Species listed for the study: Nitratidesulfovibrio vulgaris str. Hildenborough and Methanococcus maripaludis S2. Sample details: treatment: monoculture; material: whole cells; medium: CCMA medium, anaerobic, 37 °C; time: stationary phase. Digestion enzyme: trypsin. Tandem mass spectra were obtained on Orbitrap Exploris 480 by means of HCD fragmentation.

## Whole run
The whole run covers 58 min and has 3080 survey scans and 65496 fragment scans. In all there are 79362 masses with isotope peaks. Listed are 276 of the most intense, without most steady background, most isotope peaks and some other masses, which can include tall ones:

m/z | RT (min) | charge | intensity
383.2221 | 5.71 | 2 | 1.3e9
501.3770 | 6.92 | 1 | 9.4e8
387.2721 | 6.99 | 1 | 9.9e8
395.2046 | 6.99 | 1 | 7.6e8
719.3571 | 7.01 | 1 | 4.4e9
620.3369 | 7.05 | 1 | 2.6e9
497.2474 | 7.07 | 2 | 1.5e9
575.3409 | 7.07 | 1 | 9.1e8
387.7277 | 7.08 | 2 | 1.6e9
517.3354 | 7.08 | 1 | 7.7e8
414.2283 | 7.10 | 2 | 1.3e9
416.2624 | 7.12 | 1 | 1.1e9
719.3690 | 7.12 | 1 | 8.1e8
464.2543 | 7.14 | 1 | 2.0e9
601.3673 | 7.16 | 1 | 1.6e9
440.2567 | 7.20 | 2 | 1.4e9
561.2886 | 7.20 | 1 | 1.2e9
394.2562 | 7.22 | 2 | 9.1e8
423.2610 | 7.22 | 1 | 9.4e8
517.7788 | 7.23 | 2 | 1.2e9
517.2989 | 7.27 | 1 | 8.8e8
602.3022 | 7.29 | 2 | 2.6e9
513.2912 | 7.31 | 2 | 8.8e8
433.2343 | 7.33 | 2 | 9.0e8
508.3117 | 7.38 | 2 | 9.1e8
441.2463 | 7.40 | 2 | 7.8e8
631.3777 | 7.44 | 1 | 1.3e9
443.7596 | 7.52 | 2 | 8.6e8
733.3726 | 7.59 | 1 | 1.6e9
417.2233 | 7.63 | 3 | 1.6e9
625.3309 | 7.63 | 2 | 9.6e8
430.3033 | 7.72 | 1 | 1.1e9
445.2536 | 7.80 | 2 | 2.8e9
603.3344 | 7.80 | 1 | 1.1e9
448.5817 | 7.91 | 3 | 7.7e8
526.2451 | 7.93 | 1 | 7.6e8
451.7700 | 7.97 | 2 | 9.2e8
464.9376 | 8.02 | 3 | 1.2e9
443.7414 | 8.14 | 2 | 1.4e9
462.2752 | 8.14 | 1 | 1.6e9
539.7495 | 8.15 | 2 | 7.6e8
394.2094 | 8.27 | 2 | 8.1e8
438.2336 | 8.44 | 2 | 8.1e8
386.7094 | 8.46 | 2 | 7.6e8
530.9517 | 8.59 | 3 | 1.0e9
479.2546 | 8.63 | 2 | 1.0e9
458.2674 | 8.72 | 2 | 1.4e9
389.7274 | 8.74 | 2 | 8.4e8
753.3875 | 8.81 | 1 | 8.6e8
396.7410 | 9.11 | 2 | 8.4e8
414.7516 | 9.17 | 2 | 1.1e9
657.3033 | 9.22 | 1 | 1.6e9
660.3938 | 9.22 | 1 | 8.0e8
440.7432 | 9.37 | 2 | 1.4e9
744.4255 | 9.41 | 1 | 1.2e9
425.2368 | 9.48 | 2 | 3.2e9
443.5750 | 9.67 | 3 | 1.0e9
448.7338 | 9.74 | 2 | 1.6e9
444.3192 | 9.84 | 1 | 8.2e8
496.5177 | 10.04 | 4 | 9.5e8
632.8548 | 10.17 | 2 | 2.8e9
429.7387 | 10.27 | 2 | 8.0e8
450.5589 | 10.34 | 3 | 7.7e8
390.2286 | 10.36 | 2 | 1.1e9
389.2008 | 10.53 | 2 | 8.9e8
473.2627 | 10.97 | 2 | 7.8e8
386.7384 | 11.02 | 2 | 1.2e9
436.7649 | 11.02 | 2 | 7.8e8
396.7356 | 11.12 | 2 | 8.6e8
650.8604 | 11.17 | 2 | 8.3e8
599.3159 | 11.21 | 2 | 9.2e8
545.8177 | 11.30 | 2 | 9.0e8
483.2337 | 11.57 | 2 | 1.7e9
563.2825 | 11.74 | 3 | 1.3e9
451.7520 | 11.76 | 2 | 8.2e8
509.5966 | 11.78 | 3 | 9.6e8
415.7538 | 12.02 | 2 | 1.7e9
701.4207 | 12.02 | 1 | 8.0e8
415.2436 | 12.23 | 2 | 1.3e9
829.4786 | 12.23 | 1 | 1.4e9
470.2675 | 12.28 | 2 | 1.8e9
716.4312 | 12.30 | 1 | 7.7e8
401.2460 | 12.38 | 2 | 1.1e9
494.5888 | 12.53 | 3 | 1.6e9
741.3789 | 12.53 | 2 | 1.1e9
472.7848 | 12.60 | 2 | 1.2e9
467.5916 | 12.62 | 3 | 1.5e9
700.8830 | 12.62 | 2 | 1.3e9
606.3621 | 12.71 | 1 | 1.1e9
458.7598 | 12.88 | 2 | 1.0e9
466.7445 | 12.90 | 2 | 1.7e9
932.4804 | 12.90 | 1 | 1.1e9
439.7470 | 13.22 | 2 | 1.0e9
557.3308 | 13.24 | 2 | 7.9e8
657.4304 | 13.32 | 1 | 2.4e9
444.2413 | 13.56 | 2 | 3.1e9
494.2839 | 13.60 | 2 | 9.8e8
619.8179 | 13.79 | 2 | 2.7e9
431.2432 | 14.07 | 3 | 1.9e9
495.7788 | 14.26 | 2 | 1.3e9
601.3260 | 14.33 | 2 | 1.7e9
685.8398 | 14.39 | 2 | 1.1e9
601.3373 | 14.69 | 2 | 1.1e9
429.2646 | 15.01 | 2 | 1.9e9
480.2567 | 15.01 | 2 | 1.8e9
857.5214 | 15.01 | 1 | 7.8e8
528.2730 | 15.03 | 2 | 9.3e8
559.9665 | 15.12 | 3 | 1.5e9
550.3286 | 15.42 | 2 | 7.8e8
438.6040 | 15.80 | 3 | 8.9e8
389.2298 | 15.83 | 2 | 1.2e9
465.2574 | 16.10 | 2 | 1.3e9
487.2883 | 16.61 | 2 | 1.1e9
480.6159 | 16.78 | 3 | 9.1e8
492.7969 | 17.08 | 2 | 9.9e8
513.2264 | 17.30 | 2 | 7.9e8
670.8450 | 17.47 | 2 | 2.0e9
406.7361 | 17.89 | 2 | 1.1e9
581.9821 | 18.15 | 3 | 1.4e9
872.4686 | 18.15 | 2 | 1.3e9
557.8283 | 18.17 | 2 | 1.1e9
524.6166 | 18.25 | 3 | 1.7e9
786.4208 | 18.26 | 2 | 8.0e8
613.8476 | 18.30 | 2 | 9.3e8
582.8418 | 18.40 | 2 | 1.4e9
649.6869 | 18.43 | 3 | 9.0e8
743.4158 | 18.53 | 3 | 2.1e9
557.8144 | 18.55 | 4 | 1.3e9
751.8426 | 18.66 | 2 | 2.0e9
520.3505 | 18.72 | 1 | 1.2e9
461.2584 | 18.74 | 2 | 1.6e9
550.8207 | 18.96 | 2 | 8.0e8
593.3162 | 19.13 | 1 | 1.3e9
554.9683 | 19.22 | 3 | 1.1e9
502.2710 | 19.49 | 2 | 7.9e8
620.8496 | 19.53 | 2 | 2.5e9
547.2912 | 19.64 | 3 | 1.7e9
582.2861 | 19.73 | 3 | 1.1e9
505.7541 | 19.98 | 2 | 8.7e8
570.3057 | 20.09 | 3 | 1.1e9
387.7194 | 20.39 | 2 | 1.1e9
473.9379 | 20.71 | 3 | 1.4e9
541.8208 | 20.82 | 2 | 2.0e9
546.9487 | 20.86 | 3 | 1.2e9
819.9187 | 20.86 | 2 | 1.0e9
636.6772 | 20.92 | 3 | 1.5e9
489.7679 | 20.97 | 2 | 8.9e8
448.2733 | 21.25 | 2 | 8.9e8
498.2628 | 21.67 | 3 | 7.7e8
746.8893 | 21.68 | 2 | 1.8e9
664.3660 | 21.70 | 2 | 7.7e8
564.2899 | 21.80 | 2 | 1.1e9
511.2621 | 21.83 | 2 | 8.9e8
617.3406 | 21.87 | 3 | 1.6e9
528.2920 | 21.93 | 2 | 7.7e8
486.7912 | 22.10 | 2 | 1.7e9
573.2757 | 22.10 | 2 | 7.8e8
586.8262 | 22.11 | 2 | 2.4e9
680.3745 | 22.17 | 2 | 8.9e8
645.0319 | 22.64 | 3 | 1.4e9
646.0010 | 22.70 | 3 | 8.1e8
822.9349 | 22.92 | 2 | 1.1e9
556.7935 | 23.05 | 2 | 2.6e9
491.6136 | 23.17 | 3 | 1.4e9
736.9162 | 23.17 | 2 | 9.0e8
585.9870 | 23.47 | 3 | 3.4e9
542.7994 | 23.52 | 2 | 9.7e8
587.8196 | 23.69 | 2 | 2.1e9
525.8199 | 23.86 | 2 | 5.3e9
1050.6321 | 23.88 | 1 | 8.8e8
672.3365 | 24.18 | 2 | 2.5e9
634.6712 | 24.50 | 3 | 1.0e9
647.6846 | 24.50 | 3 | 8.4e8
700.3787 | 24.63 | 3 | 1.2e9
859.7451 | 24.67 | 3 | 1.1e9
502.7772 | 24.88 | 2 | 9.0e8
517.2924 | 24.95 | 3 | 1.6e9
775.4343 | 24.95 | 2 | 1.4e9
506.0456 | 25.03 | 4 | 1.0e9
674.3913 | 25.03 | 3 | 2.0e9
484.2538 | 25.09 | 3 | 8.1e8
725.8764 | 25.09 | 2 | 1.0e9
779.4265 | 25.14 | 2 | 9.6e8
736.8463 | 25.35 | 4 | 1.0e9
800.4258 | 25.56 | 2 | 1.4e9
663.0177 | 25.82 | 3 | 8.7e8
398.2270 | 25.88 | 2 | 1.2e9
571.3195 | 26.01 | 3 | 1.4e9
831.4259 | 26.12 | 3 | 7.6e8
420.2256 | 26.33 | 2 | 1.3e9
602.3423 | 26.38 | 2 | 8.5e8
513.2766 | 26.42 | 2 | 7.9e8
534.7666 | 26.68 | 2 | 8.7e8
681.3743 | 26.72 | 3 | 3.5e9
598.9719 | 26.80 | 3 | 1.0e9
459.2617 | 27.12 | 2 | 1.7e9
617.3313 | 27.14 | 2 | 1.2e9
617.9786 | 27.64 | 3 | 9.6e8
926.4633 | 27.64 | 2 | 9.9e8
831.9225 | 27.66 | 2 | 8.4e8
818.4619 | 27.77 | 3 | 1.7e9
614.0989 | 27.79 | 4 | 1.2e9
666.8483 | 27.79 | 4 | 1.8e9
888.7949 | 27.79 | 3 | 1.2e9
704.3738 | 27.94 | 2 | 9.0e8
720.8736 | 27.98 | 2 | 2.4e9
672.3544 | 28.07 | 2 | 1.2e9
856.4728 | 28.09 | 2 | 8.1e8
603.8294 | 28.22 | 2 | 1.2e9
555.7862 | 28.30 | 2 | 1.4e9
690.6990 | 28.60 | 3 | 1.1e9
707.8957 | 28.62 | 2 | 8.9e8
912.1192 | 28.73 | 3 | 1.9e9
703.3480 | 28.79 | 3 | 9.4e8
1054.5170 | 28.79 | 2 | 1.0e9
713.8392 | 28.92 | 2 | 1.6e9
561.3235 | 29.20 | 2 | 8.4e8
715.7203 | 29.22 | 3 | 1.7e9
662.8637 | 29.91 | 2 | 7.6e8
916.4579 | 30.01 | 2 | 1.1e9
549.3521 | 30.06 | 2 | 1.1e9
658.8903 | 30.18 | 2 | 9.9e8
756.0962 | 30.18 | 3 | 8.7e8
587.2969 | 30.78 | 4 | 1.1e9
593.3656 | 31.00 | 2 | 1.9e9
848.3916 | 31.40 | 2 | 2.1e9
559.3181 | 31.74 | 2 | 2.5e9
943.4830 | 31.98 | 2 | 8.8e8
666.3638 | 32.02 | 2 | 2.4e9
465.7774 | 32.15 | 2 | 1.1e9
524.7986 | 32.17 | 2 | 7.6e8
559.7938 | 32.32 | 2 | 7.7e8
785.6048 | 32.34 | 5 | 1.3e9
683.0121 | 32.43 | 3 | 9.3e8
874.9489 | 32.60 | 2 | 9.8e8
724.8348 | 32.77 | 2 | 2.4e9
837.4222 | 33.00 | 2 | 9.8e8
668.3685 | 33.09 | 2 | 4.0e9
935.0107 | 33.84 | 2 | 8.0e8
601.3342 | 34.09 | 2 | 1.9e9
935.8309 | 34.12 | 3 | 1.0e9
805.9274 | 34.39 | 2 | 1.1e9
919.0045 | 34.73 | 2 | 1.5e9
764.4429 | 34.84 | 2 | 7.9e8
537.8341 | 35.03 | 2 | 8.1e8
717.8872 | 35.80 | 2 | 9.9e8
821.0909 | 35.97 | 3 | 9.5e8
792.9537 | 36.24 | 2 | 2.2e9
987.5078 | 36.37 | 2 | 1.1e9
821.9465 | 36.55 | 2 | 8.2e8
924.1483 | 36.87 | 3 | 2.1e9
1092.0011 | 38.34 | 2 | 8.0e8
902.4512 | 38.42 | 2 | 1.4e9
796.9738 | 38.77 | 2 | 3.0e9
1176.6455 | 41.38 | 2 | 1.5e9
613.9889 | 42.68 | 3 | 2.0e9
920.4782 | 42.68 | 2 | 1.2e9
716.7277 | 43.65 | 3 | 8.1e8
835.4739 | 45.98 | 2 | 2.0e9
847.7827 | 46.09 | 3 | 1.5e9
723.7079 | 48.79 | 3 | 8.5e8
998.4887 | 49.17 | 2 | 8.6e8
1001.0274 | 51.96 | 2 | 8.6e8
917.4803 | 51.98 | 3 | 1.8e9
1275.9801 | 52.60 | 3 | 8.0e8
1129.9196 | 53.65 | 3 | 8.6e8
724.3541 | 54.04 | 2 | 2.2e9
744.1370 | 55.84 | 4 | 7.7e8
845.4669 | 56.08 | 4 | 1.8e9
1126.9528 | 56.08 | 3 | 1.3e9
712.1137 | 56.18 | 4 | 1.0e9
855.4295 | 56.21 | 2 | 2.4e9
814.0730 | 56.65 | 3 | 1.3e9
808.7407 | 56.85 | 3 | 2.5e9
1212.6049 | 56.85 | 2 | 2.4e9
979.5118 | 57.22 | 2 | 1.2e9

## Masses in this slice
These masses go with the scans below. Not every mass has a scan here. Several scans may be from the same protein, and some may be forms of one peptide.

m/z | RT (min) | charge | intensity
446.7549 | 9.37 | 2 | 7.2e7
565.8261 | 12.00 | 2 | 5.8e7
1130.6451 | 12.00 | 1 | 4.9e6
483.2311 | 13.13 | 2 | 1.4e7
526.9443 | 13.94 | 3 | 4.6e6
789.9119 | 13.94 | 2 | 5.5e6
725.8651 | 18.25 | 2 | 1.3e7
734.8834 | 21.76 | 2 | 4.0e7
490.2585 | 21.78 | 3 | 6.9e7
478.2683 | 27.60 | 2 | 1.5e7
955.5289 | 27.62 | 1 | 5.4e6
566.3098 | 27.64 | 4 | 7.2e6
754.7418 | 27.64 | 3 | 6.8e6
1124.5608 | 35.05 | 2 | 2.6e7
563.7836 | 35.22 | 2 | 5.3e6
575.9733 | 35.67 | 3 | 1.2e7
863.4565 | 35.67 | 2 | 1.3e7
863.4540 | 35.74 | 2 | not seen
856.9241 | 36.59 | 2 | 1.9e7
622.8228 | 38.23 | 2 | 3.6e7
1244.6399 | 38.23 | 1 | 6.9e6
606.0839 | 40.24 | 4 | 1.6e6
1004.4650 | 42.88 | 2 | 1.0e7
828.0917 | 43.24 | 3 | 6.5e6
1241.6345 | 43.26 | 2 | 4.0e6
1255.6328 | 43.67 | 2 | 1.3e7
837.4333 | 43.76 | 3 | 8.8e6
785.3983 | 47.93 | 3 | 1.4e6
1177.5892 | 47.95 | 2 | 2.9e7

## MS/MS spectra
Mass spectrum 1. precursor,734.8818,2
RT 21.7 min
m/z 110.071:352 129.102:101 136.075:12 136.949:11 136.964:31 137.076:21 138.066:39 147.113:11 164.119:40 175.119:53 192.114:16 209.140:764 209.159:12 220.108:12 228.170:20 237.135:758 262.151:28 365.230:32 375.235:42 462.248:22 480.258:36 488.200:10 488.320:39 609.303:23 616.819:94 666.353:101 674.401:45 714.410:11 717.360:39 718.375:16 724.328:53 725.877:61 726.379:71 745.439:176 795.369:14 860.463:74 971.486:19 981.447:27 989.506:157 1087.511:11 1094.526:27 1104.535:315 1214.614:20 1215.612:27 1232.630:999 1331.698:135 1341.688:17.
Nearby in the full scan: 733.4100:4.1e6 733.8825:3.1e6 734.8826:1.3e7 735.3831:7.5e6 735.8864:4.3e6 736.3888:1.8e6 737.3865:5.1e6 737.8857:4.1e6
Suggested sequence: HVKDEDAWILSR, confident, 99%
Protein: Isoleucine--tRNA ligase (ileS, Q6LX78)
What each peak is:
Imm-H	110.071
y1	175.119
a2	209.140
internal-VK	228.170
b2	237.135
y2	262.151
b3	365.230
y3	375.235
b4-H2O	462.248
b4	480.258
internal-KDED	488.200
y4	488.320
b5	609.303
y10^2	616.819
y11^2	666.353
y5	674.401
b6	724.328
precursor-H2O^2	725.877
precursor-H2O^2 iso1	726.379
y6	745.439
b7	795.369
y7	860.463
b8	981.447
y8	989.506
y9-NH3	1087.511
b9	1094.526
y9	1104.535
y10-H2O	1214.614
y10-NH3	1215.612
y10	1232.630
y11	1331.698

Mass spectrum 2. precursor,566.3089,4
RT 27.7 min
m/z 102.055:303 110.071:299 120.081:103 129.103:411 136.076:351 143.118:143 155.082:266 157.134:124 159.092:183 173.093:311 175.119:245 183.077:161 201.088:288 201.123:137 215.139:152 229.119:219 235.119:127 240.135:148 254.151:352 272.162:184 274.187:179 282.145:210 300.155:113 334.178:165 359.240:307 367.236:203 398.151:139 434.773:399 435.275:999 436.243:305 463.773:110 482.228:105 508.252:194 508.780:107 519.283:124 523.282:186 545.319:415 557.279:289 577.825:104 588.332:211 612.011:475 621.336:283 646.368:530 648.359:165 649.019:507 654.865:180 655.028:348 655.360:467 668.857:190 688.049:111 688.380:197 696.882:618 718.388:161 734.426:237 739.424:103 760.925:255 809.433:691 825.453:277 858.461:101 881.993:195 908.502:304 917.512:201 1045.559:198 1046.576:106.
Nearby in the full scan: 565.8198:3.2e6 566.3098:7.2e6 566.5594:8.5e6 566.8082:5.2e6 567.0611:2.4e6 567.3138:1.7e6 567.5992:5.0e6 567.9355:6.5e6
Suggested sequence: EAVEALEKPHLHVYTWALR, confident, 99%
Protein: Isoleucine--tRNA ligase (ileS, Q6LX78)
What each peak is:
a1	102.055
Imm-H	110.071
Imm-Y	136.076
Imm-W	159.092
a2	173.093
y1	175.119
b2-H2O	183.077
b2	201.088
internal-VE-CO	201.123
internal-VE	229.119
internal-PH	235.119
a3	272.162
b3-H2O	282.145
b3	300.155
y3	359.240
b5-H2O	482.228
y8^2	523.282
y4	545.319
y14^3	588.332
y15^3	612.011
y5	646.368
y10^2	648.359
y16^3	655.028
y16^3 iso1	655.360
b12-H2O^2	668.857
y17^3	688.049
y17^3 iso1	688.380
y11^2	696.882
b13-H2O^2	718.388
y12^2	760.925
y6	809.433
y13^2	825.453
y14^2	881.993
y7	908.502
y15^2	917.512
y8	1045.559

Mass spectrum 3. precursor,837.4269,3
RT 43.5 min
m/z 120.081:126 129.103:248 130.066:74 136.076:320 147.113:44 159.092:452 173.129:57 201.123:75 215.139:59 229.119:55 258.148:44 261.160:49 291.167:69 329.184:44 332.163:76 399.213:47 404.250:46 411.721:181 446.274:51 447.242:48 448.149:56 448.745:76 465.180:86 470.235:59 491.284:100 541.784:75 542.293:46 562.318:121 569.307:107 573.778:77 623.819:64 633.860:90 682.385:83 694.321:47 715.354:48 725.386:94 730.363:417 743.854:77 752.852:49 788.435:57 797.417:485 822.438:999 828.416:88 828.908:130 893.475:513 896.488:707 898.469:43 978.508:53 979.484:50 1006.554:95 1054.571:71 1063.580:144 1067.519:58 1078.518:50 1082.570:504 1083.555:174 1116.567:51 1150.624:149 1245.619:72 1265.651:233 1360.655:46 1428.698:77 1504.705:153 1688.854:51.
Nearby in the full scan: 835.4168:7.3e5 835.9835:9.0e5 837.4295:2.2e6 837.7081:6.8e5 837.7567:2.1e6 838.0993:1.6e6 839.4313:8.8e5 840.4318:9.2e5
Suggested sequence: RTPDVLDVWYDSGLAPYASIGSK, confident, 99%
Protein: Isoleucine--tRNA ligase (ileS, Q6LX78)
What each peak is:
y1-H2O	129.103
Imm-Y	136.076
y1	147.113
Imm-W	159.092
internal-SI-CO	173.129
internal-SI	201.123
internal-LD	229.119
y3	291.167
internal-SGLA	329.184
internal-APY	332.163
b7^2	399.213
y4	404.250
y8^2	411.721
y9^2	447.242
b8^2	448.745
internal-WYD	465.180
b4	470.235
y5	491.284
b9^2	541.784
y6	562.318
b5	569.307
b6	682.385
b12-H2O^2	715.354
y7	725.386
b13-H2O^2	743.854
b13^2	752.852
b7	797.417
y8	822.438
y9	893.475
b8	896.488
y10	1006.554
a9	1054.571
y11	1063.580
y20^2	1078.518
b9	1082.570
y12	1150.624
b10	1245.619
y13	1265.651
b11	1360.655
y14	1428.698
b13	1504.705
b15	1688.854

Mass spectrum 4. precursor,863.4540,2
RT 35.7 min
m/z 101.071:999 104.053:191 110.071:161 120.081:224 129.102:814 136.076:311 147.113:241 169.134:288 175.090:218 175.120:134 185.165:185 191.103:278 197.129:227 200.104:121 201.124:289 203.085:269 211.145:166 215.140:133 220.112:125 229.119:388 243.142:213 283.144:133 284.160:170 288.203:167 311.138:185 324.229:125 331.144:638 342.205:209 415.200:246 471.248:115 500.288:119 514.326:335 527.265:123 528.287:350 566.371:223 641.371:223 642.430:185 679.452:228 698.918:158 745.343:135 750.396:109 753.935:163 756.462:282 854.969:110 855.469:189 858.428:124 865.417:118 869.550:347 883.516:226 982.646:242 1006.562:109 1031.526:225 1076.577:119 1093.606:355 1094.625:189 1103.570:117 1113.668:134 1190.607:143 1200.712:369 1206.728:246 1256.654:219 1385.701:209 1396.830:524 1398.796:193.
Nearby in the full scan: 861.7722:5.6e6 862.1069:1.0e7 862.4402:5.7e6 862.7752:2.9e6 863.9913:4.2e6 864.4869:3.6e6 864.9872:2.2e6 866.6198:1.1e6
Suggested sequence: FYLLSANKAWEDLR, probable, 90%
Protein: Isoleucine--tRNA ligase (ileS, Q6LX78)
What each peak is:
Imm-F	120.081
Imm-Y	136.076
y1	175.120
a2	283.144
y2	288.203
b2	311.138
y8	1031.526

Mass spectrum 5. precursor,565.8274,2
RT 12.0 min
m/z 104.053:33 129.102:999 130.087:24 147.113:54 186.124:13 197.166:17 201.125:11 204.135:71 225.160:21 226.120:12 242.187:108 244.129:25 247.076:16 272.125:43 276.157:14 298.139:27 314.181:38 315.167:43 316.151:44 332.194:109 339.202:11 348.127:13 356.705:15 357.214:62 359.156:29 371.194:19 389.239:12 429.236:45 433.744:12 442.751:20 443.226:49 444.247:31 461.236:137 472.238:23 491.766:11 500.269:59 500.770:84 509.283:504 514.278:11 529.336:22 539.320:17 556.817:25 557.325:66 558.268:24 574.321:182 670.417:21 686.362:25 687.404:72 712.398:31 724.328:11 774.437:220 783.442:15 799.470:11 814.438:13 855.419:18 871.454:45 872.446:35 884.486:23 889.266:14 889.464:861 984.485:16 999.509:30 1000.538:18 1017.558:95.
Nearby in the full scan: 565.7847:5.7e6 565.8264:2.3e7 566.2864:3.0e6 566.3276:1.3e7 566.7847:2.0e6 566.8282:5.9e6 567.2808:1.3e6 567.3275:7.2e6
Suggested sequence: IKDSIIEQGK, confident, 99%
Protein: Isoleucine--tRNA ligase (ileS, Q6LX78)
What each peak is:
y1-H2O	129.102
y1-NH3	130.087
y1	147.113
y2-H2O	186.124
internal-SI	201.125
y2	204.135
b2-NH3	225.160
b2	242.187
internal-KD	244.129
internal-DSI-H2O	298.139
y3-H2O	314.181
y3-NH3	315.167
internal-DSI	316.151
y3	332.194
b3-H2O	339.202
b3	357.214
internal-IEQ	371.194
internal-DSII	429.236
y4-H2O	443.226
b4	444.247
y4	461.236
y9-NH3^2	500.770
y9^2	509.283
a5	529.336
b5-H2O	539.320
precursor-H2O^2	556.817
b5	557.325
y5	574.321
b6	670.417
y6	687.404
y7	774.437
y8-H2O	871.454
y8-NH3	872.446
y8	889.464
y9-NH3	1000.538
y9	1017.558

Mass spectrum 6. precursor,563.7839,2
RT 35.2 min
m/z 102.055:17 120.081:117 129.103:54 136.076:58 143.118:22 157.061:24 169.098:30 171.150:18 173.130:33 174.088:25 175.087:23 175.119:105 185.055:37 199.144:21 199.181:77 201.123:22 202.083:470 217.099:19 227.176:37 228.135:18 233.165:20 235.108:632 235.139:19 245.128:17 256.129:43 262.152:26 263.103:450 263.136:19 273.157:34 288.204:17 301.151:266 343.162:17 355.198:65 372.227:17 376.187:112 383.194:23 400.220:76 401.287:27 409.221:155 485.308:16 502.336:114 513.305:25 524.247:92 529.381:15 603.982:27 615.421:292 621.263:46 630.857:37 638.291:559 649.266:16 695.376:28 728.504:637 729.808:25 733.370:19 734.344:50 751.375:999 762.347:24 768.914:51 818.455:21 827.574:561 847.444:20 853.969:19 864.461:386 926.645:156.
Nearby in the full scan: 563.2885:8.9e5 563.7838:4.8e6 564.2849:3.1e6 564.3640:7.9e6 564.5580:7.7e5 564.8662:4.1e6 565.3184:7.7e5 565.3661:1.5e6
Suggested sequence: DFILNDFSR, confident, 99%
Protein: Isoleucine--tRNA ligase (ileS, Q6LX78)
What each peak is:
Imm-F	120.081
y1	175.119
internal-IL-CO	199.181
internal-IL	227.176
internal-LN	228.135
a2	235.108
y2-NH3	245.128
y2	262.152
b2	263.103
internal-LND	343.162
b3	376.187
y3	409.221
y4	524.247
y5-NH3	621.263
y5	638.291
y6-H2O	733.370
y6-NH3	734.344
y6	751.375
y7	864.461
Further peaks fit a co-eluting peptide: SNVVIITILR (2+), giving b2 202.083, y2 288.204, b3 301.151, b4 400.220, y3 401.287, y4 502.336, b5 513.305, y5 615.421, y6 728.504, y7 827.574, y8 926.645

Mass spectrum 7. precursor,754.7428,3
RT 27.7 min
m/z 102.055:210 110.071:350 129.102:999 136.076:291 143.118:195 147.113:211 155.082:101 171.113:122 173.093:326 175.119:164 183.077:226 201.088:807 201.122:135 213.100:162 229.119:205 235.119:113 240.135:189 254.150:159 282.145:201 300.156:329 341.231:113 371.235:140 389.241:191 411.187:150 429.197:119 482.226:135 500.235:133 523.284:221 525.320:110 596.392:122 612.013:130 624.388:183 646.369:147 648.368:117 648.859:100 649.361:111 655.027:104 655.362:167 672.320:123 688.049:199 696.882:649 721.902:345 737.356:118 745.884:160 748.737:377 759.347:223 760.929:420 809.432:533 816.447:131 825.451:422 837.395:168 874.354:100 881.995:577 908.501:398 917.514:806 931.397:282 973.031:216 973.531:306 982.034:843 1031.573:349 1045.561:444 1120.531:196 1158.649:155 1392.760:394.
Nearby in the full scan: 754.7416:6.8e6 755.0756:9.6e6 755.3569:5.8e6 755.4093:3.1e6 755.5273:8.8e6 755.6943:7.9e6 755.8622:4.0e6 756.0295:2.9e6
The same neutral mass as scan 2, at another charge and at about the same time. Recurring here: that scan's y8^2, y11^2, y12^2, y13^2, y14^2, y15^2, y16^3 and y17^3.
Suggested sequence: EAVEALEKPHLHVYTWALR, confident, 99%
Protein: Isoleucine--tRNA ligase (ileS, Q6LX78)
What each peak is:
a1	102.055
Imm-H	110.071
Imm-Y	136.076
internal-AV-CO	143.118
internal-AV	171.113
a2	173.093
y1	175.119
b2-H2O	183.077
b2	201.088
internal-VE-CO	201.122
internal-VE	229.119
internal-PH	235.119
b3-H2O	282.145
b3	300.156
y3-H2O	341.231
b4-H2O	411.187
b4	429.197
b5-H2O	482.226
b5	500.235
y8^2	523.284
y5	646.369
y16^3	655.027
y16^3 iso1	655.362
y17^3	688.049
y11^2	696.882
precursor-H2O^3	748.737
y12^2	760.929
y6	809.432
y13-H2O^2	816.447
y13^2	825.451
y14^2	881.995
y7	908.501
y15^2	917.514
y16-H2O^2	973.031
y16-H2O^2 iso1	973.531
y16^2	982.034
y17^2	1031.573
y8	1045.561
y9	1158.649
y11	1392.760

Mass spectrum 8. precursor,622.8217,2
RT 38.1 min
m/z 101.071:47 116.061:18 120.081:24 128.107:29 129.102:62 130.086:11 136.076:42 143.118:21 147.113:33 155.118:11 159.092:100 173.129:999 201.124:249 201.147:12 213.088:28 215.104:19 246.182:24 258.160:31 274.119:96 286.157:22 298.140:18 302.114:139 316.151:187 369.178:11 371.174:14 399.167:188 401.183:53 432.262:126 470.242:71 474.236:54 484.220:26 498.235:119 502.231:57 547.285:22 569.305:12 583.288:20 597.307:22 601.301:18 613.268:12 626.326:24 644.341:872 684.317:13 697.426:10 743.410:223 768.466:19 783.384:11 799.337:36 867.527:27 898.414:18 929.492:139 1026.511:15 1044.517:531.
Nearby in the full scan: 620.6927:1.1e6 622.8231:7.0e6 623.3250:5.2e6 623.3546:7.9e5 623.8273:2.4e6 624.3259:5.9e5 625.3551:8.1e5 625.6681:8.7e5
Suggested sequence: TVDWVPDWVK, confident, 99%
Protein: Isoleucine--tRNA ligase (ileS, Q6LX78)
What each peak is:
y1-H2O	129.102
y1-NH3	130.086
y1	147.113
Imm-W	159.092
a2	173.129
b2	201.124
internal-PD	213.088
internal-VD	215.104
y2	246.182
internal-WV-CO	258.160
internal-DW-CO	274.119
internal-WV	286.157
b3-H2O	298.140
internal-DW	302.114
b3	316.151
internal-PDW	399.167
internal-VDW	401.183
y3	432.262
a4	474.236
b4-H2O	484.220
internal-DWVP	498.235
b4	502.231
y4	547.285
b5-H2O	583.288
b5	601.301
y5-H2O	626.326
y5	644.341
y6	743.410
y7	929.492
y8-H2O	1026.511
y8	1044.517

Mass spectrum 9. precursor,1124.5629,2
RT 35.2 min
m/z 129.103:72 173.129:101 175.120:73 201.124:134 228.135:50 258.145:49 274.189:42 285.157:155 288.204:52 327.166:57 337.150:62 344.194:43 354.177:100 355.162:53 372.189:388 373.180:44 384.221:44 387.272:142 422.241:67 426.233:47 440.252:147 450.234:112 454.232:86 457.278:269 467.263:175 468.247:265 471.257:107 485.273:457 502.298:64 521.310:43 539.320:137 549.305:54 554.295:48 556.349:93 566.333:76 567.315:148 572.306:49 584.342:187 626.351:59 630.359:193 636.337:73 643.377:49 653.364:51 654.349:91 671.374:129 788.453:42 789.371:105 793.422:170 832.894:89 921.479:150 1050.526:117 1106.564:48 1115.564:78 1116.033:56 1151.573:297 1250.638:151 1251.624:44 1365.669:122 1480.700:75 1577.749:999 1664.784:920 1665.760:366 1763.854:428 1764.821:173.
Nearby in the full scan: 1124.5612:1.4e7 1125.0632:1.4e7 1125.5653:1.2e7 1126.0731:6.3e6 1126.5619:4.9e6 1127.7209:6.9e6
Suggested sequence: SLGNIVSPDDVTEQYGADVLR, confident, 99%
Protein: Isoleucine--tRNA ligase (ileS, Q6LX78)
What each peak is:
a2	173.129
y1	175.120
b2	201.124
internal-NI	228.135
b3	258.145
internal-LGN	285.157
y2	288.204
a4	344.194
b4-H2O	354.177
b4-NH3	355.162
b4	372.189
y3	387.272
a5	457.278
b5-H2O	467.263
b5-NH3	468.247
b5	485.273
y4	502.298
a6	556.349
b6-H2O	566.333
b6-NH3	567.315
b6	584.342
y6	630.359
a7	643.377
b7-H2O	653.364
b7-NH3	654.349
b7	671.374
y14^2	789.371
y7	793.422
y15^2	832.894
y8	921.479
y9	1050.526
precursor-H2O^2	1115.564
y10	1151.573
y11	1250.638
y12	1365.669
y13	1480.700
y14	1577.749
y15	1664.784
y16	1763.854

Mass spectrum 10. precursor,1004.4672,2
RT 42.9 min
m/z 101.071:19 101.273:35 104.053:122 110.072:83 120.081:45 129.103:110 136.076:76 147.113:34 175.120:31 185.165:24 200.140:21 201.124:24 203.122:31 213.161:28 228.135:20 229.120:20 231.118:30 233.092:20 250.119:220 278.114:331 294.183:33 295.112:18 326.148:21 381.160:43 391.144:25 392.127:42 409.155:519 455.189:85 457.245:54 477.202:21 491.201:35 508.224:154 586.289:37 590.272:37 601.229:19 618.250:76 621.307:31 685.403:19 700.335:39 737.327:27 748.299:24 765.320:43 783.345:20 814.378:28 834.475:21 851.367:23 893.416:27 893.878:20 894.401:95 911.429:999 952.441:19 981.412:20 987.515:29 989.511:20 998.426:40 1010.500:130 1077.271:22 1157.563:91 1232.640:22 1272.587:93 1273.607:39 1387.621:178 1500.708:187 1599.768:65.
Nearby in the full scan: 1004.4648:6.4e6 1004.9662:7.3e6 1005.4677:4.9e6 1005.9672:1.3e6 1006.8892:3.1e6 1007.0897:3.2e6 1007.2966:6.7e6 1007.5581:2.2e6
Suggested sequence: NYMVLDDFVPNNEYFK, confident, 99%
Protein: Isoleucine--tRNA ligase (ileS, Q6LX78)
What each peak is:
Imm-M	104.053
Imm-F	120.081
y1-H2O	129.103
Imm-Y	136.076
y1	147.113
internal-VL-CO	185.165
internal-LD-CO	201.124
internal-MV-CO	203.122
internal-VL	213.161
internal-LD	229.120
internal-MV	231.118
a2	250.119
b2	278.114
y2	294.183
internal-YM	295.112
internal-PNN	326.148
a3	381.160
b3-H2O	391.144
b3-NH3	392.127
b3	409.155
internal-PNNE	455.189
y3	457.245
internal-DDFV	477.202
b4-NH3	491.201
b4	508.224
y4	586.289
internal-PNNEY	618.250
b5	621.307
y5	700.335
internal-PNNEYF	765.320
y6	814.378
b7	851.367
y7-H2O	893.416
y7-NH3	894.401
y7	911.429
b8-NH3	981.412
b8	998.426
y8	1010.500
y9	1157.563
y10	1272.587
y11	1387.621
y12	1500.708
y13	1599.768

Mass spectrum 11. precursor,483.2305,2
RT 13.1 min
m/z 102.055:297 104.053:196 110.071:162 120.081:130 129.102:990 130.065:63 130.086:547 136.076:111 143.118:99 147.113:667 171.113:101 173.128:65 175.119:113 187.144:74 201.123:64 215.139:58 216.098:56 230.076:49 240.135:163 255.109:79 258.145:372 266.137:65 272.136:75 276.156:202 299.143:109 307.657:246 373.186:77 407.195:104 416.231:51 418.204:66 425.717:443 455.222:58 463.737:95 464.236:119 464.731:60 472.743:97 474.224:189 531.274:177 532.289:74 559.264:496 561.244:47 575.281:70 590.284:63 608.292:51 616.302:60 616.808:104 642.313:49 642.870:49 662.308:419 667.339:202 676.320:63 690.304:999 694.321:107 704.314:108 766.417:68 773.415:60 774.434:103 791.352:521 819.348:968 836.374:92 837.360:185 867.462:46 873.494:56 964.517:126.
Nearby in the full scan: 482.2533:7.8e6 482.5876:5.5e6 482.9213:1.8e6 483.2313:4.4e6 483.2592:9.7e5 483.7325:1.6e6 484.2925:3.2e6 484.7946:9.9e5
Suggested sequence: DRTWMEK, confident, 99%
Protein: Isoleucine--tRNA ligase (ileS, Q6LX78)
What each peak is:
Imm-E	102.055
Imm-M	104.053
y1-H2O	129.102
y1-NH3	130.086
y1	147.113
b2-NH3	255.109
y2-H2O	258.145
b2	272.136
y2	276.156
b3	373.186
y3	407.195
y6^2	425.717
precursor-H2O^2	474.224
b4	559.264
internal-RTWM	575.281
a5	662.308
y5-H2O	676.320
b5	690.304
y5	694.321
a6	791.352
b6	819.348

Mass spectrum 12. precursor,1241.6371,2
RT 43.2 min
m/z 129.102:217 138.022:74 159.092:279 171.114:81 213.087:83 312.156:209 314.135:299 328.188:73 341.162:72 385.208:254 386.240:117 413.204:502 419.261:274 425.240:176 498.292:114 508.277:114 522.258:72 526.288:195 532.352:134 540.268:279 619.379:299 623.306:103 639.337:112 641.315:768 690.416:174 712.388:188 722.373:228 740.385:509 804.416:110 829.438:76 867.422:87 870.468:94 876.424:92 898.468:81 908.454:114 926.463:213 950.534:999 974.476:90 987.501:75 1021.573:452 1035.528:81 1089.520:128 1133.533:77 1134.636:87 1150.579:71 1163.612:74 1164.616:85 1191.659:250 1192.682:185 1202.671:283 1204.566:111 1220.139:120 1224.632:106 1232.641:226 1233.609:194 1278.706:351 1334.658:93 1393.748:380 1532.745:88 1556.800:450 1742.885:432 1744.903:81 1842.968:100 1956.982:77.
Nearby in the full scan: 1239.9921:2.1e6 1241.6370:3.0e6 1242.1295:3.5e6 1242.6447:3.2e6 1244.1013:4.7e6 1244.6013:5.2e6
Suggested sequence: TPDVLDVWYDSGLAPYASIGSKK, confident, 99%
Protein: Isoleucine--tRNA ligase (ileS, Q6LX78)
What each peak is:
y1-H2O	129.102
Imm-W	159.092
a2	171.114
internal-PD	213.087
internal-PDV	312.156
b3	314.135
internal-DVL	328.188
a4	385.208
internal-IGSK	386.240
b4	413.204
y4	419.261
internal-PDVL	425.240
a5	498.292
b5-H2O	508.277
b5	526.288
y5	532.352
internal-PDVLD	540.268
y6	619.379
b6-H2O	623.306
internal-PDVLDV	639.337
b6	641.315
y7	690.416
a7	712.388
b7-H2O	722.373
b7	740.385
a8	898.468
b8-H2O	908.454
b8	926.463
y9	950.534
y10	1021.573
y19^2	1035.528
b9	1089.520
y11	1134.636
y12	1191.659
b10	1204.566
precursor-H2O^2	1232.641
y13	1278.706
y14	1393.748
b14	1532.745
y15	1556.800
y16	1742.885
y18	1956.982

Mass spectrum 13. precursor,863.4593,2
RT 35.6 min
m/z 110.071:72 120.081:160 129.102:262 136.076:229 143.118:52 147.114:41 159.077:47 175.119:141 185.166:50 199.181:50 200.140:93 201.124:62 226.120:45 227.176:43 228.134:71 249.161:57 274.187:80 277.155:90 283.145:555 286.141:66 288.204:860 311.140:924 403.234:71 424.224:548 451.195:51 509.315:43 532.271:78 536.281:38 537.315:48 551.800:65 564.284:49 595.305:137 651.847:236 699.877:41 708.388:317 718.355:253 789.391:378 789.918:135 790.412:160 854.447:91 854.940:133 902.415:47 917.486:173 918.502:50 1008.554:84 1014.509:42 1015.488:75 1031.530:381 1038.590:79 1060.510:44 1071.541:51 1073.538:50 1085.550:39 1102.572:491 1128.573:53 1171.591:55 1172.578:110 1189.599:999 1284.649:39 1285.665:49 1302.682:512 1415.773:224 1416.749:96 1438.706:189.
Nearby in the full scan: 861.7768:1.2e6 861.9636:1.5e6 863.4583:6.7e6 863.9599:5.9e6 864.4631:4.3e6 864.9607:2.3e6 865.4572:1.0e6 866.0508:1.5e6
The same precursor as scan 4 and at about the same time. The peaks in common include that scan's b2, y1, y2 and y8.
Suggested sequence: FYLLSANKAWEDLR, confident, 99%
Protein: Isoleucine--tRNA ligase (ileS, Q6LX78)
What each peak is:
Imm-F	120.081
Imm-Y	136.076
internal-SA	159.077
y1	175.119
internal-LL-CO	199.181
internal-KA	200.140
internal-LS	201.124
internal-LL	227.176
internal-YL-CO	249.161
internal-YL	277.155
a2	283.145
y2	288.204
b2	311.140
y3	403.234
b3	424.224
y4	532.271
y10^2	595.305
y11^2	651.847
y12-NH3^2	699.877
y12^2	708.388
y5	718.355
y6	789.391
y13^2	789.918
precursor-H2O^2	854.447
precursor-NH3^2	854.940
y7	917.486
b9	1008.554
y8-NH3	1014.509
y8	1031.530
y9-NH3	1085.550
y9	1102.572
y10-H2O	1171.591
y10-NH3	1172.578
y10	1189.599
y11-NH3	1285.665
y11	1302.682
y12	1415.773
b12	1438.706

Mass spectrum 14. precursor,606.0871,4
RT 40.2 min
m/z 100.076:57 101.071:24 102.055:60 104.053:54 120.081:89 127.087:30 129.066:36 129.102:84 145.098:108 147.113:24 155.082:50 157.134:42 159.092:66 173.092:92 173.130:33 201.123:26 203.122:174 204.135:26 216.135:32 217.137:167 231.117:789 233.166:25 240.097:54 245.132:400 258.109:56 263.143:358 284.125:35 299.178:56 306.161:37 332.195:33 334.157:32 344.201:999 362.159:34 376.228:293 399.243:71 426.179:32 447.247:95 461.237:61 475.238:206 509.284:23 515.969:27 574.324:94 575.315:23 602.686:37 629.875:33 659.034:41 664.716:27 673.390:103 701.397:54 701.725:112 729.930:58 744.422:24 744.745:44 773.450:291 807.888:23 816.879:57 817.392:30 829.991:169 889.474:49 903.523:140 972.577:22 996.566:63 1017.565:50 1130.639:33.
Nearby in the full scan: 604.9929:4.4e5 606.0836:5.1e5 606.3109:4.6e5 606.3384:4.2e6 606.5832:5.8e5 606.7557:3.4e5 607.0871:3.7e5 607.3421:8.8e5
Compared with scan 5, the neutral mass is about 1290.68 Da heavier. Recurring here: that scan's y1, y2, y3, y4, y5, y8, y9 and y9^2.
Suggested sequence: ATEQWFLSISKIKDSIIEQGK, confident, 99%
Protein: Isoleucine--tRNA ligase (ileS, Q6LX78)
What each peak is:
Imm-Q	101.071
Imm-E	102.055
Imm-F	120.081
y1-H2O	129.102
a2	145.098
y1	147.113
b2-H2O	155.082
Imm-W	159.092
b2	173.092
internal-LS-CO	173.130
internal-LS	201.123
y2	204.135
internal-SK	216.135
internal-EQ-H2O	240.097
internal-EQ	258.109
b3-H2O	284.125
internal-WF-CO	306.161
y3	332.195
internal-WF	334.157
y4	461.237
y9^2	509.284
y14^3	515.969
y5	574.324
y16^3	602.686
y11^2	629.875
y17^3	664.716
y12^2	673.390
y13^2	729.930
y14^2	773.450
y15^2	829.991
y8	889.474
y16^2	903.523
y17^2	996.566
y9	1017.565
y10	1130.639

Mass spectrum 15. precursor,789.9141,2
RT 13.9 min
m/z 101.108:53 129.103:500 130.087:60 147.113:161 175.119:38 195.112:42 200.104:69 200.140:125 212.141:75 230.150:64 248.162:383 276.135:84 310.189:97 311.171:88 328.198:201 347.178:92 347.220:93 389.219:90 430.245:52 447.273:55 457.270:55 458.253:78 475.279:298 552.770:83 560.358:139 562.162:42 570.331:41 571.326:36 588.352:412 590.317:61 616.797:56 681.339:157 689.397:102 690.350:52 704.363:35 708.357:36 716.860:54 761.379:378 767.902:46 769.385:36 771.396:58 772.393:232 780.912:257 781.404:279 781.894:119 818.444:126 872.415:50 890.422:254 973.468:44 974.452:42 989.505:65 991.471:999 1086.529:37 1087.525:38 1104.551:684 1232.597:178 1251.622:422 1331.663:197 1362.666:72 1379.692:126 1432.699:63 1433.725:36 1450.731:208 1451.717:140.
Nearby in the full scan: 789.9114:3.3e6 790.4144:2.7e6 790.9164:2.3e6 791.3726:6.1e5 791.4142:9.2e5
Suggested sequence: KAQFITEGNDQVTK, confident, 99%
Protein: Isoleucine--tRNA ligase (ileS, Q6LX78)
What each peak is:
a1	101.108
y1-H2O	129.103
y1-NH3	130.087
y1	147.113
internal-AQ	200.104
b2	200.140
y2-H2O	230.150
y2	248.162
internal-QF	276.135
b3-H2O	310.189
b3-NH3	311.171
b3	328.198
internal-QFI	389.219
y4-H2O	457.270
b10^2	552.770
a5	560.358
b5-H2O	570.331
b5-NH3	571.326
b5	588.352
y5	590.317
b11^2	616.797
y12-H2O^2	681.339
b6	689.397
y12^2	690.350
y6	704.363
b13-NH3^2	708.357
b13^2	716.860
y7	761.379
precursor-H2O^2	780.912
precursor-NH3^2	781.404
b7	818.444
y8-H2O	872.415
y8	890.422
y9-H2O	973.468
y9-NH3	974.452
b9	989.505
y9	991.471
b10-H2O	1086.529
b10-NH3	1087.525
b10	1104.551
b11	1232.597
y11	1251.622
b12	1331.663
y12-NH3	1362.666
y12	1379.692
b13	1432.699
y13	1450.731

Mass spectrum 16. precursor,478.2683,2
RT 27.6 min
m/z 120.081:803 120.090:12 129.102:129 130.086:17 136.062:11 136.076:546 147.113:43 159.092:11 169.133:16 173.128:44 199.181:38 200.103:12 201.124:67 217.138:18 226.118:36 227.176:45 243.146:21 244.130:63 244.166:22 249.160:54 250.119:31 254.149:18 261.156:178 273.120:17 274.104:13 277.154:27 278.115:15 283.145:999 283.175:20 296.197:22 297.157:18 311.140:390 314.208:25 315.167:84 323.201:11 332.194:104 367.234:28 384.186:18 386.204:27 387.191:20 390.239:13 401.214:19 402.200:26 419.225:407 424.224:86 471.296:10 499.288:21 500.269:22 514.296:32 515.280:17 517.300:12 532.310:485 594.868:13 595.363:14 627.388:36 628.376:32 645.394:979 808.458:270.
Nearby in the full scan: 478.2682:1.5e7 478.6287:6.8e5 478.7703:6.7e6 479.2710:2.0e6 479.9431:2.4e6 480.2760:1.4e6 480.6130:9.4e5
Against scan 13, this peptide measures about 770.38 Da lighter. Shared peaks include scan 13's b2 and b3. Moved by the same mass, divided by the ion's charge: that scan's y9 to 332.194 (y3 here), y10 to 419.225 (y4 here), y11 to 532.310 (y5 here), y12 to 645.394 (y6 here), y12^2 to 323.201 (y6^2 here).
Suggested sequence: FYLLSANK, confident, 99%
Protein: Isoleucine--tRNA ligase (ileS, Q6LX78)
What each peak is:
Imm-F	120.081
y1-H2O	129.102
y1-NH3	130.086
Imm-Y	136.076
y1	147.113
internal-LS-CO	173.128
internal-LL-CO	199.181
internal-LS	201.124
internal-LL	227.176
y2-H2O	243.146
y2-NH3	244.130
internal-YL-CO	249.160
y2	261.156
internal-SAN	273.120
internal-YL	277.154
a2	283.145
internal-LLS-H2O	296.197
b2	311.140
internal-LLS	314.208
y3-NH3	315.167
y6^2	323.201
y3	332.194
internal-LSAN	386.204
internal-YLL	390.239
y4-H2O	401.214
y4-NH3	402.200
y4	419.225
b3	424.224
y5-H2O	514.296
y5-NH3	515.280
y5	532.310
y6-H2O	627.388
y6	645.394
y7	808.458

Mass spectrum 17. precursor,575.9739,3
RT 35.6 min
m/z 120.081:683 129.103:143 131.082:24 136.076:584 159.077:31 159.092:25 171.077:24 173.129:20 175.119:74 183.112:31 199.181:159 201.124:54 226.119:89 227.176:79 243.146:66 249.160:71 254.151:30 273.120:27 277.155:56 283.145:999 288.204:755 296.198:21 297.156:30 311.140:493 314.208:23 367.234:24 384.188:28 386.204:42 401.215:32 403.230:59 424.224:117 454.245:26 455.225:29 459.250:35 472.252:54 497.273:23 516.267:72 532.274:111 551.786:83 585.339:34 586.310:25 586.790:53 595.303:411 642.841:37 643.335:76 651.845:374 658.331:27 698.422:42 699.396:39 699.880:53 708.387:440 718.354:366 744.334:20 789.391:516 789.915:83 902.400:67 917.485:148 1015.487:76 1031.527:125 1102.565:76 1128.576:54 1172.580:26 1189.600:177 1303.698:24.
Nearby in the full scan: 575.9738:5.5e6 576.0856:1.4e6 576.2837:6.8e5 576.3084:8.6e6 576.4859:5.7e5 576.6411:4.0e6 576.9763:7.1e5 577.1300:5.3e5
Same neutral mass as scan 13, at another charge and at about the same time. Recurring here: scan 13's y7, y8, y9, y10, y10^2, y11^2, y12^2 and y13^2.
Suggested sequence: FYLLSANKAWEDLR, confident, 99%
Protein: Isoleucine--tRNA ligase (ileS, Q6LX78)
What each peak is:
Imm-F	120.081
internal-SA-CO	131.082
Imm-Y	136.076
internal-SA	159.077
Imm-W	159.092
internal-LS-CO	173.129
y1	175.119
internal-LS-H2O	183.112
internal-LL-CO	199.181
internal-LS	201.124
internal-LL	227.176
internal-NK	243.146
internal-YL-CO	249.160
internal-SAN	273.120
internal-YL	277.155
a2	283.145
y2	288.204
internal-LLS-H2O	296.198
b2	311.140
internal-LLS	314.208
y3-NH3	386.204
internal-SANK	401.215
y3	403.230
b3	424.224
y7^2	459.250
y8^2	516.267
y4	532.274
y9^2	551.786
y10-NH3^2	586.790
y10^2	595.303
y11-H2O^2	642.841
y11-NH3^2	643.335
y11^2	651.845
y12-NH3^2	699.880
y12^2	708.387
y5	718.354
y6	789.391
y13^2	789.915
y7	917.485
y8	1031.527
y9	1102.565
y10-NH3	1172.580
y10	1189.600

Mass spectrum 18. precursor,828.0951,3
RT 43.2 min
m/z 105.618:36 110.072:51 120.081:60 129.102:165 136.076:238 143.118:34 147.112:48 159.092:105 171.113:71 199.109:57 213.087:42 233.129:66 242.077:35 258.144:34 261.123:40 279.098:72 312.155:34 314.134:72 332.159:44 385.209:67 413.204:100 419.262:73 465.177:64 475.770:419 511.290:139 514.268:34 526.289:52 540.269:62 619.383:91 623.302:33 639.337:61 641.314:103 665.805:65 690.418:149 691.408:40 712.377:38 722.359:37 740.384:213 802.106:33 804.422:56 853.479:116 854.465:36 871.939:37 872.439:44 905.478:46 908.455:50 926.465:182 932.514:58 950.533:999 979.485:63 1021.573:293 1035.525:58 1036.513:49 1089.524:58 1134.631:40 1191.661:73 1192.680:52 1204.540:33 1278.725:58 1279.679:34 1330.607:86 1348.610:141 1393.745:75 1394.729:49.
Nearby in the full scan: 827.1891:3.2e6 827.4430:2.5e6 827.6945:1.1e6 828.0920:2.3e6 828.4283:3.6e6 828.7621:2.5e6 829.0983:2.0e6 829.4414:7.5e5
The same neutral mass as scan 12, in a different charge state and at about the same time. The peaks in common include scan 12's y6, y7, y9, y10, y12, y13, y14 and y19^2.
Suggested sequence: TPDVLDVWYDSGLAPYASIGSKK, confident, 98%
Protein: Isoleucine--tRNA ligase (ileS, Q6LX78)
What each peak is:
y1-H2O	129.102
Imm-Y	136.076
y1	147.112
Imm-W	159.092
a2	171.113
b2	199.109
internal-PD	213.087
internal-PY-CO	233.129
internal-SGL	258.144
internal-PY	261.123
internal-YD	279.098
internal-PDV	312.155
b3	314.134
internal-APY	332.159
a4	385.209
b4	413.204
y4	419.262
internal-WYD	465.177
y9^2	475.770
y10^2	511.290
internal-LDVW	514.268
b5	526.289
internal-PDVLD	540.269
y6	619.383
b6-H2O	623.302
internal-PDVLDV	639.337
b6	641.314
y7	690.418
b7	740.384
y8	853.479
y16^2	871.939
y16^2 iso1	872.439
b8-H2O	908.455
b8	926.465
y9-H2O	932.514
y9	950.533
y10	1021.573
y19^2	1035.525
b9	1089.524
y12	1191.661
b10	1204.540
y13	1278.725
b12-H2O	1330.607
b12	1348.610
y14	1393.745

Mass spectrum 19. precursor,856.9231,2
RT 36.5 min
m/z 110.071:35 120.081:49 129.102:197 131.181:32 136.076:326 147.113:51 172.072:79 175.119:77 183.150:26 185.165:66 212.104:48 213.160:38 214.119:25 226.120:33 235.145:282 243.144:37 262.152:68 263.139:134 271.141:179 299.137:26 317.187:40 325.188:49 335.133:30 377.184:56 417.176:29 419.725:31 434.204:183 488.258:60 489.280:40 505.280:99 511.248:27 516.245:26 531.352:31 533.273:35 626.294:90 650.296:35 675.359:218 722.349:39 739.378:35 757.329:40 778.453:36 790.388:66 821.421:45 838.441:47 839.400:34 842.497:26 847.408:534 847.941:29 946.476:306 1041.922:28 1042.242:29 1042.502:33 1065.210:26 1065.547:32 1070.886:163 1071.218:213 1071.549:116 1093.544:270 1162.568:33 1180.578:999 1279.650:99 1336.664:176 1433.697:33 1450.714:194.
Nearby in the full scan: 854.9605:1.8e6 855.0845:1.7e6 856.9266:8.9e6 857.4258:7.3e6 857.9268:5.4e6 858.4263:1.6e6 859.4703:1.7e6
Suggested sequence: YVNGVSFVGDWNISR, confident, 99%
Protein: Isoleucine--tRNA ligase (ileS, Q6LX78)
What each peak is:
Imm-F	120.081
Imm-Y	136.076
internal-NG	172.072
y1	175.119
internal-VN	214.119
a2	235.145
y2	262.152
b2	263.139
internal-VNG	271.141
b3	377.184
b4-NH3	417.176
b4	434.204
y4	489.280
a5	505.280
b5-NH3	516.245
b5	533.273
y5	675.359
y6	790.388
y7	847.408
y8	946.476
y9	1093.544
y10-H2O	1162.568
y10	1180.578
y11	1279.650
y12	1336.664
b13-H2O	1433.697
y13	1450.714

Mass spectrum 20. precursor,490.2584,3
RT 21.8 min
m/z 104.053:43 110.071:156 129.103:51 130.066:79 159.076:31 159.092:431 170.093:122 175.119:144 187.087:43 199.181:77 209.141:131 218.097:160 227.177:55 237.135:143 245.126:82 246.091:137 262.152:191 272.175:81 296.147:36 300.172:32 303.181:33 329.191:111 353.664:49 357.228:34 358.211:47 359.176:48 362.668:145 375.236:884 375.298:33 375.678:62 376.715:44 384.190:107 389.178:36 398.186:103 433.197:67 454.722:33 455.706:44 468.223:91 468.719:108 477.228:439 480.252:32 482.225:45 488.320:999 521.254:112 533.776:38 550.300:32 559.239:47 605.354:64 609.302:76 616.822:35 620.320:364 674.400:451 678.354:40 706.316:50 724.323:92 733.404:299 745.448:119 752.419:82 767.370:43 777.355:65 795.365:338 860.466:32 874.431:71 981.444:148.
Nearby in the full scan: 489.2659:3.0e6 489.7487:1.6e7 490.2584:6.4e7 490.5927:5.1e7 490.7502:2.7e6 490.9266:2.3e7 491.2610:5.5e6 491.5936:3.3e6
The same neutral mass as scan 1, in a different charge state and at about the same time. Recurring here: that scan's b8, y1, y2, y3, y4, y5, y7 and y10^2.
Suggested sequence: HVKDEDAWILSR, confident, 99%
Protein: Isoleucine--tRNA ligase (ileS, Q6LX78)
What each peak is:
Imm-H	110.071
Imm-W	159.092
y1	175.119
internal-IL-CO	199.181
a2	209.141
internal-IL	227.177
b2	237.135
y2-NH3	245.126
y2	262.152
internal-WI-CO	272.175
b5-H2O^2	296.147
internal-WI	300.172
y5-NH3^2	329.191
b6-H2O^2	353.664
y3-H2O	357.228
y3-NH3	358.211
b6^2	362.668
y3	375.236
b7-H2O^2	389.178
b7^2	398.186
b4	480.252
b8-H2O^2	482.225
y4	488.320
b5	609.302
y10^2	616.822
y5	674.400
b6-H2O	706.316
b6	724.323
a7	767.370
b7-H2O	777.355
b7	795.365
y7	860.466
b8	981.444

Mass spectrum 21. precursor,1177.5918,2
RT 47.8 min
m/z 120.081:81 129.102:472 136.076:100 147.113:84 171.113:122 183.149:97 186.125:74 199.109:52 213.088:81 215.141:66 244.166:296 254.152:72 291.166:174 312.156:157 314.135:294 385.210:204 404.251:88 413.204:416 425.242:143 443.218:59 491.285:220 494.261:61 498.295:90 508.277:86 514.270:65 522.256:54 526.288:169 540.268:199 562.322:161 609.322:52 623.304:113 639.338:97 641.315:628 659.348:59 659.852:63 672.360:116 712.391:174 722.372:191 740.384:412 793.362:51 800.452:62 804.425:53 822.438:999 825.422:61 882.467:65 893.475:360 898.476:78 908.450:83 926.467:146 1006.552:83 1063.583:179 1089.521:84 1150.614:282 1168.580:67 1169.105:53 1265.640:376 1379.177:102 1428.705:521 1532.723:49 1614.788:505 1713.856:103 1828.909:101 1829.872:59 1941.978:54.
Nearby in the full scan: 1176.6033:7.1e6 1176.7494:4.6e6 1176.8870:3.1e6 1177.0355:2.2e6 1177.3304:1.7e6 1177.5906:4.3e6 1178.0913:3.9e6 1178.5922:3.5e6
Relative to scan 12, the neutral mass is about 128.09 Da lighter. The peaks in common include that scan's b3, b4, b5, b6, b7, b8, b9 and b14. Shifted by that mass: scan 12's y4 to 291.166 (y3 here), y5 to 404.251 (y4 here), y6 to 491.285 (y5 here), y7 to 562.322 (y6 here), y9 to 822.438 (y8 here).
Suggested sequence: TPDVLDVWYDSGLAPYASIGSK, confident, 99%
Protein: Isoleucine--tRNA ligase (ileS, Q6LX78)
What each peak is:
y1-H2O	129.102
Imm-Y	136.076
y1	147.113
a2	171.113
b2	199.109
internal-PD	213.088
y3	291.166
internal-PDV	312.156
b3	314.135
a4	385.210
y4	404.251
b4	413.204
internal-PDVL	425.242
internal-DVLD	443.218
y5	491.285
a5	498.295
b5-H2O	508.277
internal-LDVW	514.270
b5	526.288
internal-PDVLD	540.268
y6	562.322
b6-H2O	623.304
internal-PDVLDV	639.338
b6	641.315
a7	712.391
b7-H2O	722.372
b7	740.384
y8-H2O	804.425
y8	822.438
y9	893.475
a8	898.476
b8-H2O	908.450
b8	926.467
y10	1006.552
y11	1063.583
b9	1089.521
y12	1150.614
precursor-H2O^2	1168.580
y13	1265.640
y14	1428.705
b14	1532.723
y15	1614.788
y16	1713.856
y18	1941.978

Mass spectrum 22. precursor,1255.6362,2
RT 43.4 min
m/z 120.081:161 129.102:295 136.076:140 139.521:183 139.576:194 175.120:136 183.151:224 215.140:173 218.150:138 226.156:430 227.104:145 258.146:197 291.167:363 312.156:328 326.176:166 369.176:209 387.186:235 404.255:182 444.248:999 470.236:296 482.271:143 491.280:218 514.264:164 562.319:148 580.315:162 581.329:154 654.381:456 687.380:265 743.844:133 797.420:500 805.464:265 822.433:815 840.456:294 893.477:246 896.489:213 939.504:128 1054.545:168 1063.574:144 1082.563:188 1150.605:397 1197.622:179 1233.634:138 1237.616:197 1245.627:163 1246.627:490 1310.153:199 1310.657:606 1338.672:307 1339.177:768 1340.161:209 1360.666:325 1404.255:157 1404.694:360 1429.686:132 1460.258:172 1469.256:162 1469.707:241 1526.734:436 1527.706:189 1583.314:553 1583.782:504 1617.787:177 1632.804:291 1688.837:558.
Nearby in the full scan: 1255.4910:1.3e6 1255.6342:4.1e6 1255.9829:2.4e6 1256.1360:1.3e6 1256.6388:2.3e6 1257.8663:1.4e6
The same neutral mass as scan 3, in a different charge state and at about the same time. Recurring here: scan 3's y3, y4, y5, y6, y8, y9, y11 and y12.
Suggested sequence: RTPDVLDVWYDSGLAPYASIGSK, confident, 99%
Protein: Isoleucine--tRNA ligase (ileS, Q6LX78)
What each peak is:
y1-H2O	129.102
Imm-Y	136.076
internal-SGL	258.146
y3	291.167
internal-PDV	312.156
y4	404.255
b4	470.236
y5	491.280
internal-LDVW	514.264
y6	562.319
b13-H2O^2	743.844
b7	797.420
y8	822.433
y9	893.477
b8	896.489
y11	1063.574
b9	1082.563
y12	1150.605
b10	1245.627
precursor-H2O^2	1246.627
b11	1360.666
b12-H2O	1429.686
b14	1617.787
b15	1688.837

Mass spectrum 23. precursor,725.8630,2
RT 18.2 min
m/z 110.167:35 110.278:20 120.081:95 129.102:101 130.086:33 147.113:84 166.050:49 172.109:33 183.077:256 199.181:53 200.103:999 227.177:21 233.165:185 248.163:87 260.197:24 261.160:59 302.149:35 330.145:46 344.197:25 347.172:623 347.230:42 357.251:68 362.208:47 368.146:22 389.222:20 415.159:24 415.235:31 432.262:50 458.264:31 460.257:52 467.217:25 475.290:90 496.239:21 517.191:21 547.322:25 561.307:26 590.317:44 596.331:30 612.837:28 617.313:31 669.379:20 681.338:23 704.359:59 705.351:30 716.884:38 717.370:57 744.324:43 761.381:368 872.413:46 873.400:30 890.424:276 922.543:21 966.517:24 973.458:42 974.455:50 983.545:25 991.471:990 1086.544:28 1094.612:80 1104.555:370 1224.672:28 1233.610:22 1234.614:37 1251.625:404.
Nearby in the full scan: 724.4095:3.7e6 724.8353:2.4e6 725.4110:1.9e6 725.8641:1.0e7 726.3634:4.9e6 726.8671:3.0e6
Compared with scan 15, this peptide measures about 128.10 Da lighter. The peaks in common include that scan's y1, y2, y5, y6, y7, y8, y9 and y11. Moved by the same mass: scan 15's b5 to 460.257 (b4 here), b6 to 561.307 (b5 here).
Suggested sequence: AQFITEGNDQVTK, confident, 99%
Protein: Isoleucine--tRNA ligase (ileS, Q6LX78)
What each peak is:
Imm-F	120.081
y1-H2O	129.102
y1-NH3	130.086
y1	147.113
a2	172.109
b2-NH3	183.077
b2	200.103
internal-FI-CO	233.165
y2	248.163
internal-FI	261.160
b3-NH3	330.145
internal-FIT-H2O	344.197
b3	347.172
y3	347.230
internal-FIT	362.208
internal-QFI	389.222
internal-GNDQ	415.159
a4	432.262
y4-NH3	458.264
b4	460.257
y4	475.290
y9^2	496.239
b5	561.307
y5	590.317
y11-H2O^2	617.313
y12-H2O^2	681.338
y6	704.359
y7	761.381
y8-H2O	872.413
y8-NH3	873.400
y8	890.424
y9-H2O	973.458
y9-H2O iso1	974.455
y9	991.471
y10-H2O	1086.544
y10	1104.555
y11-H2O	1233.610
y11	1251.625

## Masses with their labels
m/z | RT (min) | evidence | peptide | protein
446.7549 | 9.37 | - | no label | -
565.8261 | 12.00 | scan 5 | IKDSIIEQGK | ileS
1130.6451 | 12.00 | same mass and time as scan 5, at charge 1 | IKDSIIEQGK | ileS
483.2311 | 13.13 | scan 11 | DRTWMEK | ileS
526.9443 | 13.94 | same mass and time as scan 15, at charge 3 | KAQFITEGNDQVTK | ileS
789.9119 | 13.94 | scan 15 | KAQFITEGNDQVTK | ileS
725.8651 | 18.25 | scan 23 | AQFITEGNDQVTK | ileS
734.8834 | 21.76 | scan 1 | HVKDEDAWILSR | ileS
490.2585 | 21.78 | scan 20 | HVKDEDAWILSR | ileS
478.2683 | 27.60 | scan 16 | FYLLSANK | ileS
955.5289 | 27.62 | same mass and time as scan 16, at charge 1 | FYLLSANK | ileS
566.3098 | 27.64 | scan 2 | EAVEALEKPHLHVYTWALR | ileS
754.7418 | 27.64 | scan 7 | EAVEALEKPHLHVYTWALR | ileS
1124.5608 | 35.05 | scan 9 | SLGNIVSPDDVTEQYGADVLR | ileS
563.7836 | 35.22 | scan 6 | DFILNDFSR | ileS
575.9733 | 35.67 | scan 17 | FYLLSANKAWEDLR | ileS
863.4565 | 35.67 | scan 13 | FYLLSANKAWEDLR | ileS
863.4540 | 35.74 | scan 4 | FYLLSANKAWEDLR | ileS
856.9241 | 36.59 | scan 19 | YVNGVSFVGDWNISR | ileS
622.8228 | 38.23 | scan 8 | TVDWVPDWVK | ileS
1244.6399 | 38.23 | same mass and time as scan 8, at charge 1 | TVDWVPDWVK | ileS
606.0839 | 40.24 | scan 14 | ATEQWFLSISKIKDSIIEQGK | ileS
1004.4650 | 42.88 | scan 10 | NYMVLDDFVPNNEYFK | ileS
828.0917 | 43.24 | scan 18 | TPDVLDVWYDSGLAPYASIGSKK | ileS
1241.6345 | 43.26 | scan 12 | TPDVLDVWYDSGLAPYASIGSKK | ileS
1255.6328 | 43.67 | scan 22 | RTPDVLDVWYDSGLAPYASIGSK | ileS
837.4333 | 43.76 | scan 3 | RTPDVLDVWYDSGLAPYASIGSK | ileS
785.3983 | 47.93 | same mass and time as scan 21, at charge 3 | TPDVLDVWYDSGLAPYASIGSK | ileS
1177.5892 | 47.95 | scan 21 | TPDVLDVWYDSGLAPYASIGSK | ileS

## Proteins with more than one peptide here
- Scans 1, 2, 3, 4, 5, 6, 7, 8, 9, 10, 11, 12, 13, 14, 15, 16, 17, 18, 19, 20, 21, 22 and 23: 17 peptides of Isoleucine--tRNA ligase (ileS, Q6LX78). These scans cover residues 416-446, 449-463, 525-548, 551-564, 602-636, 661-688, 695-722 and 730-736 of its 1034 residues.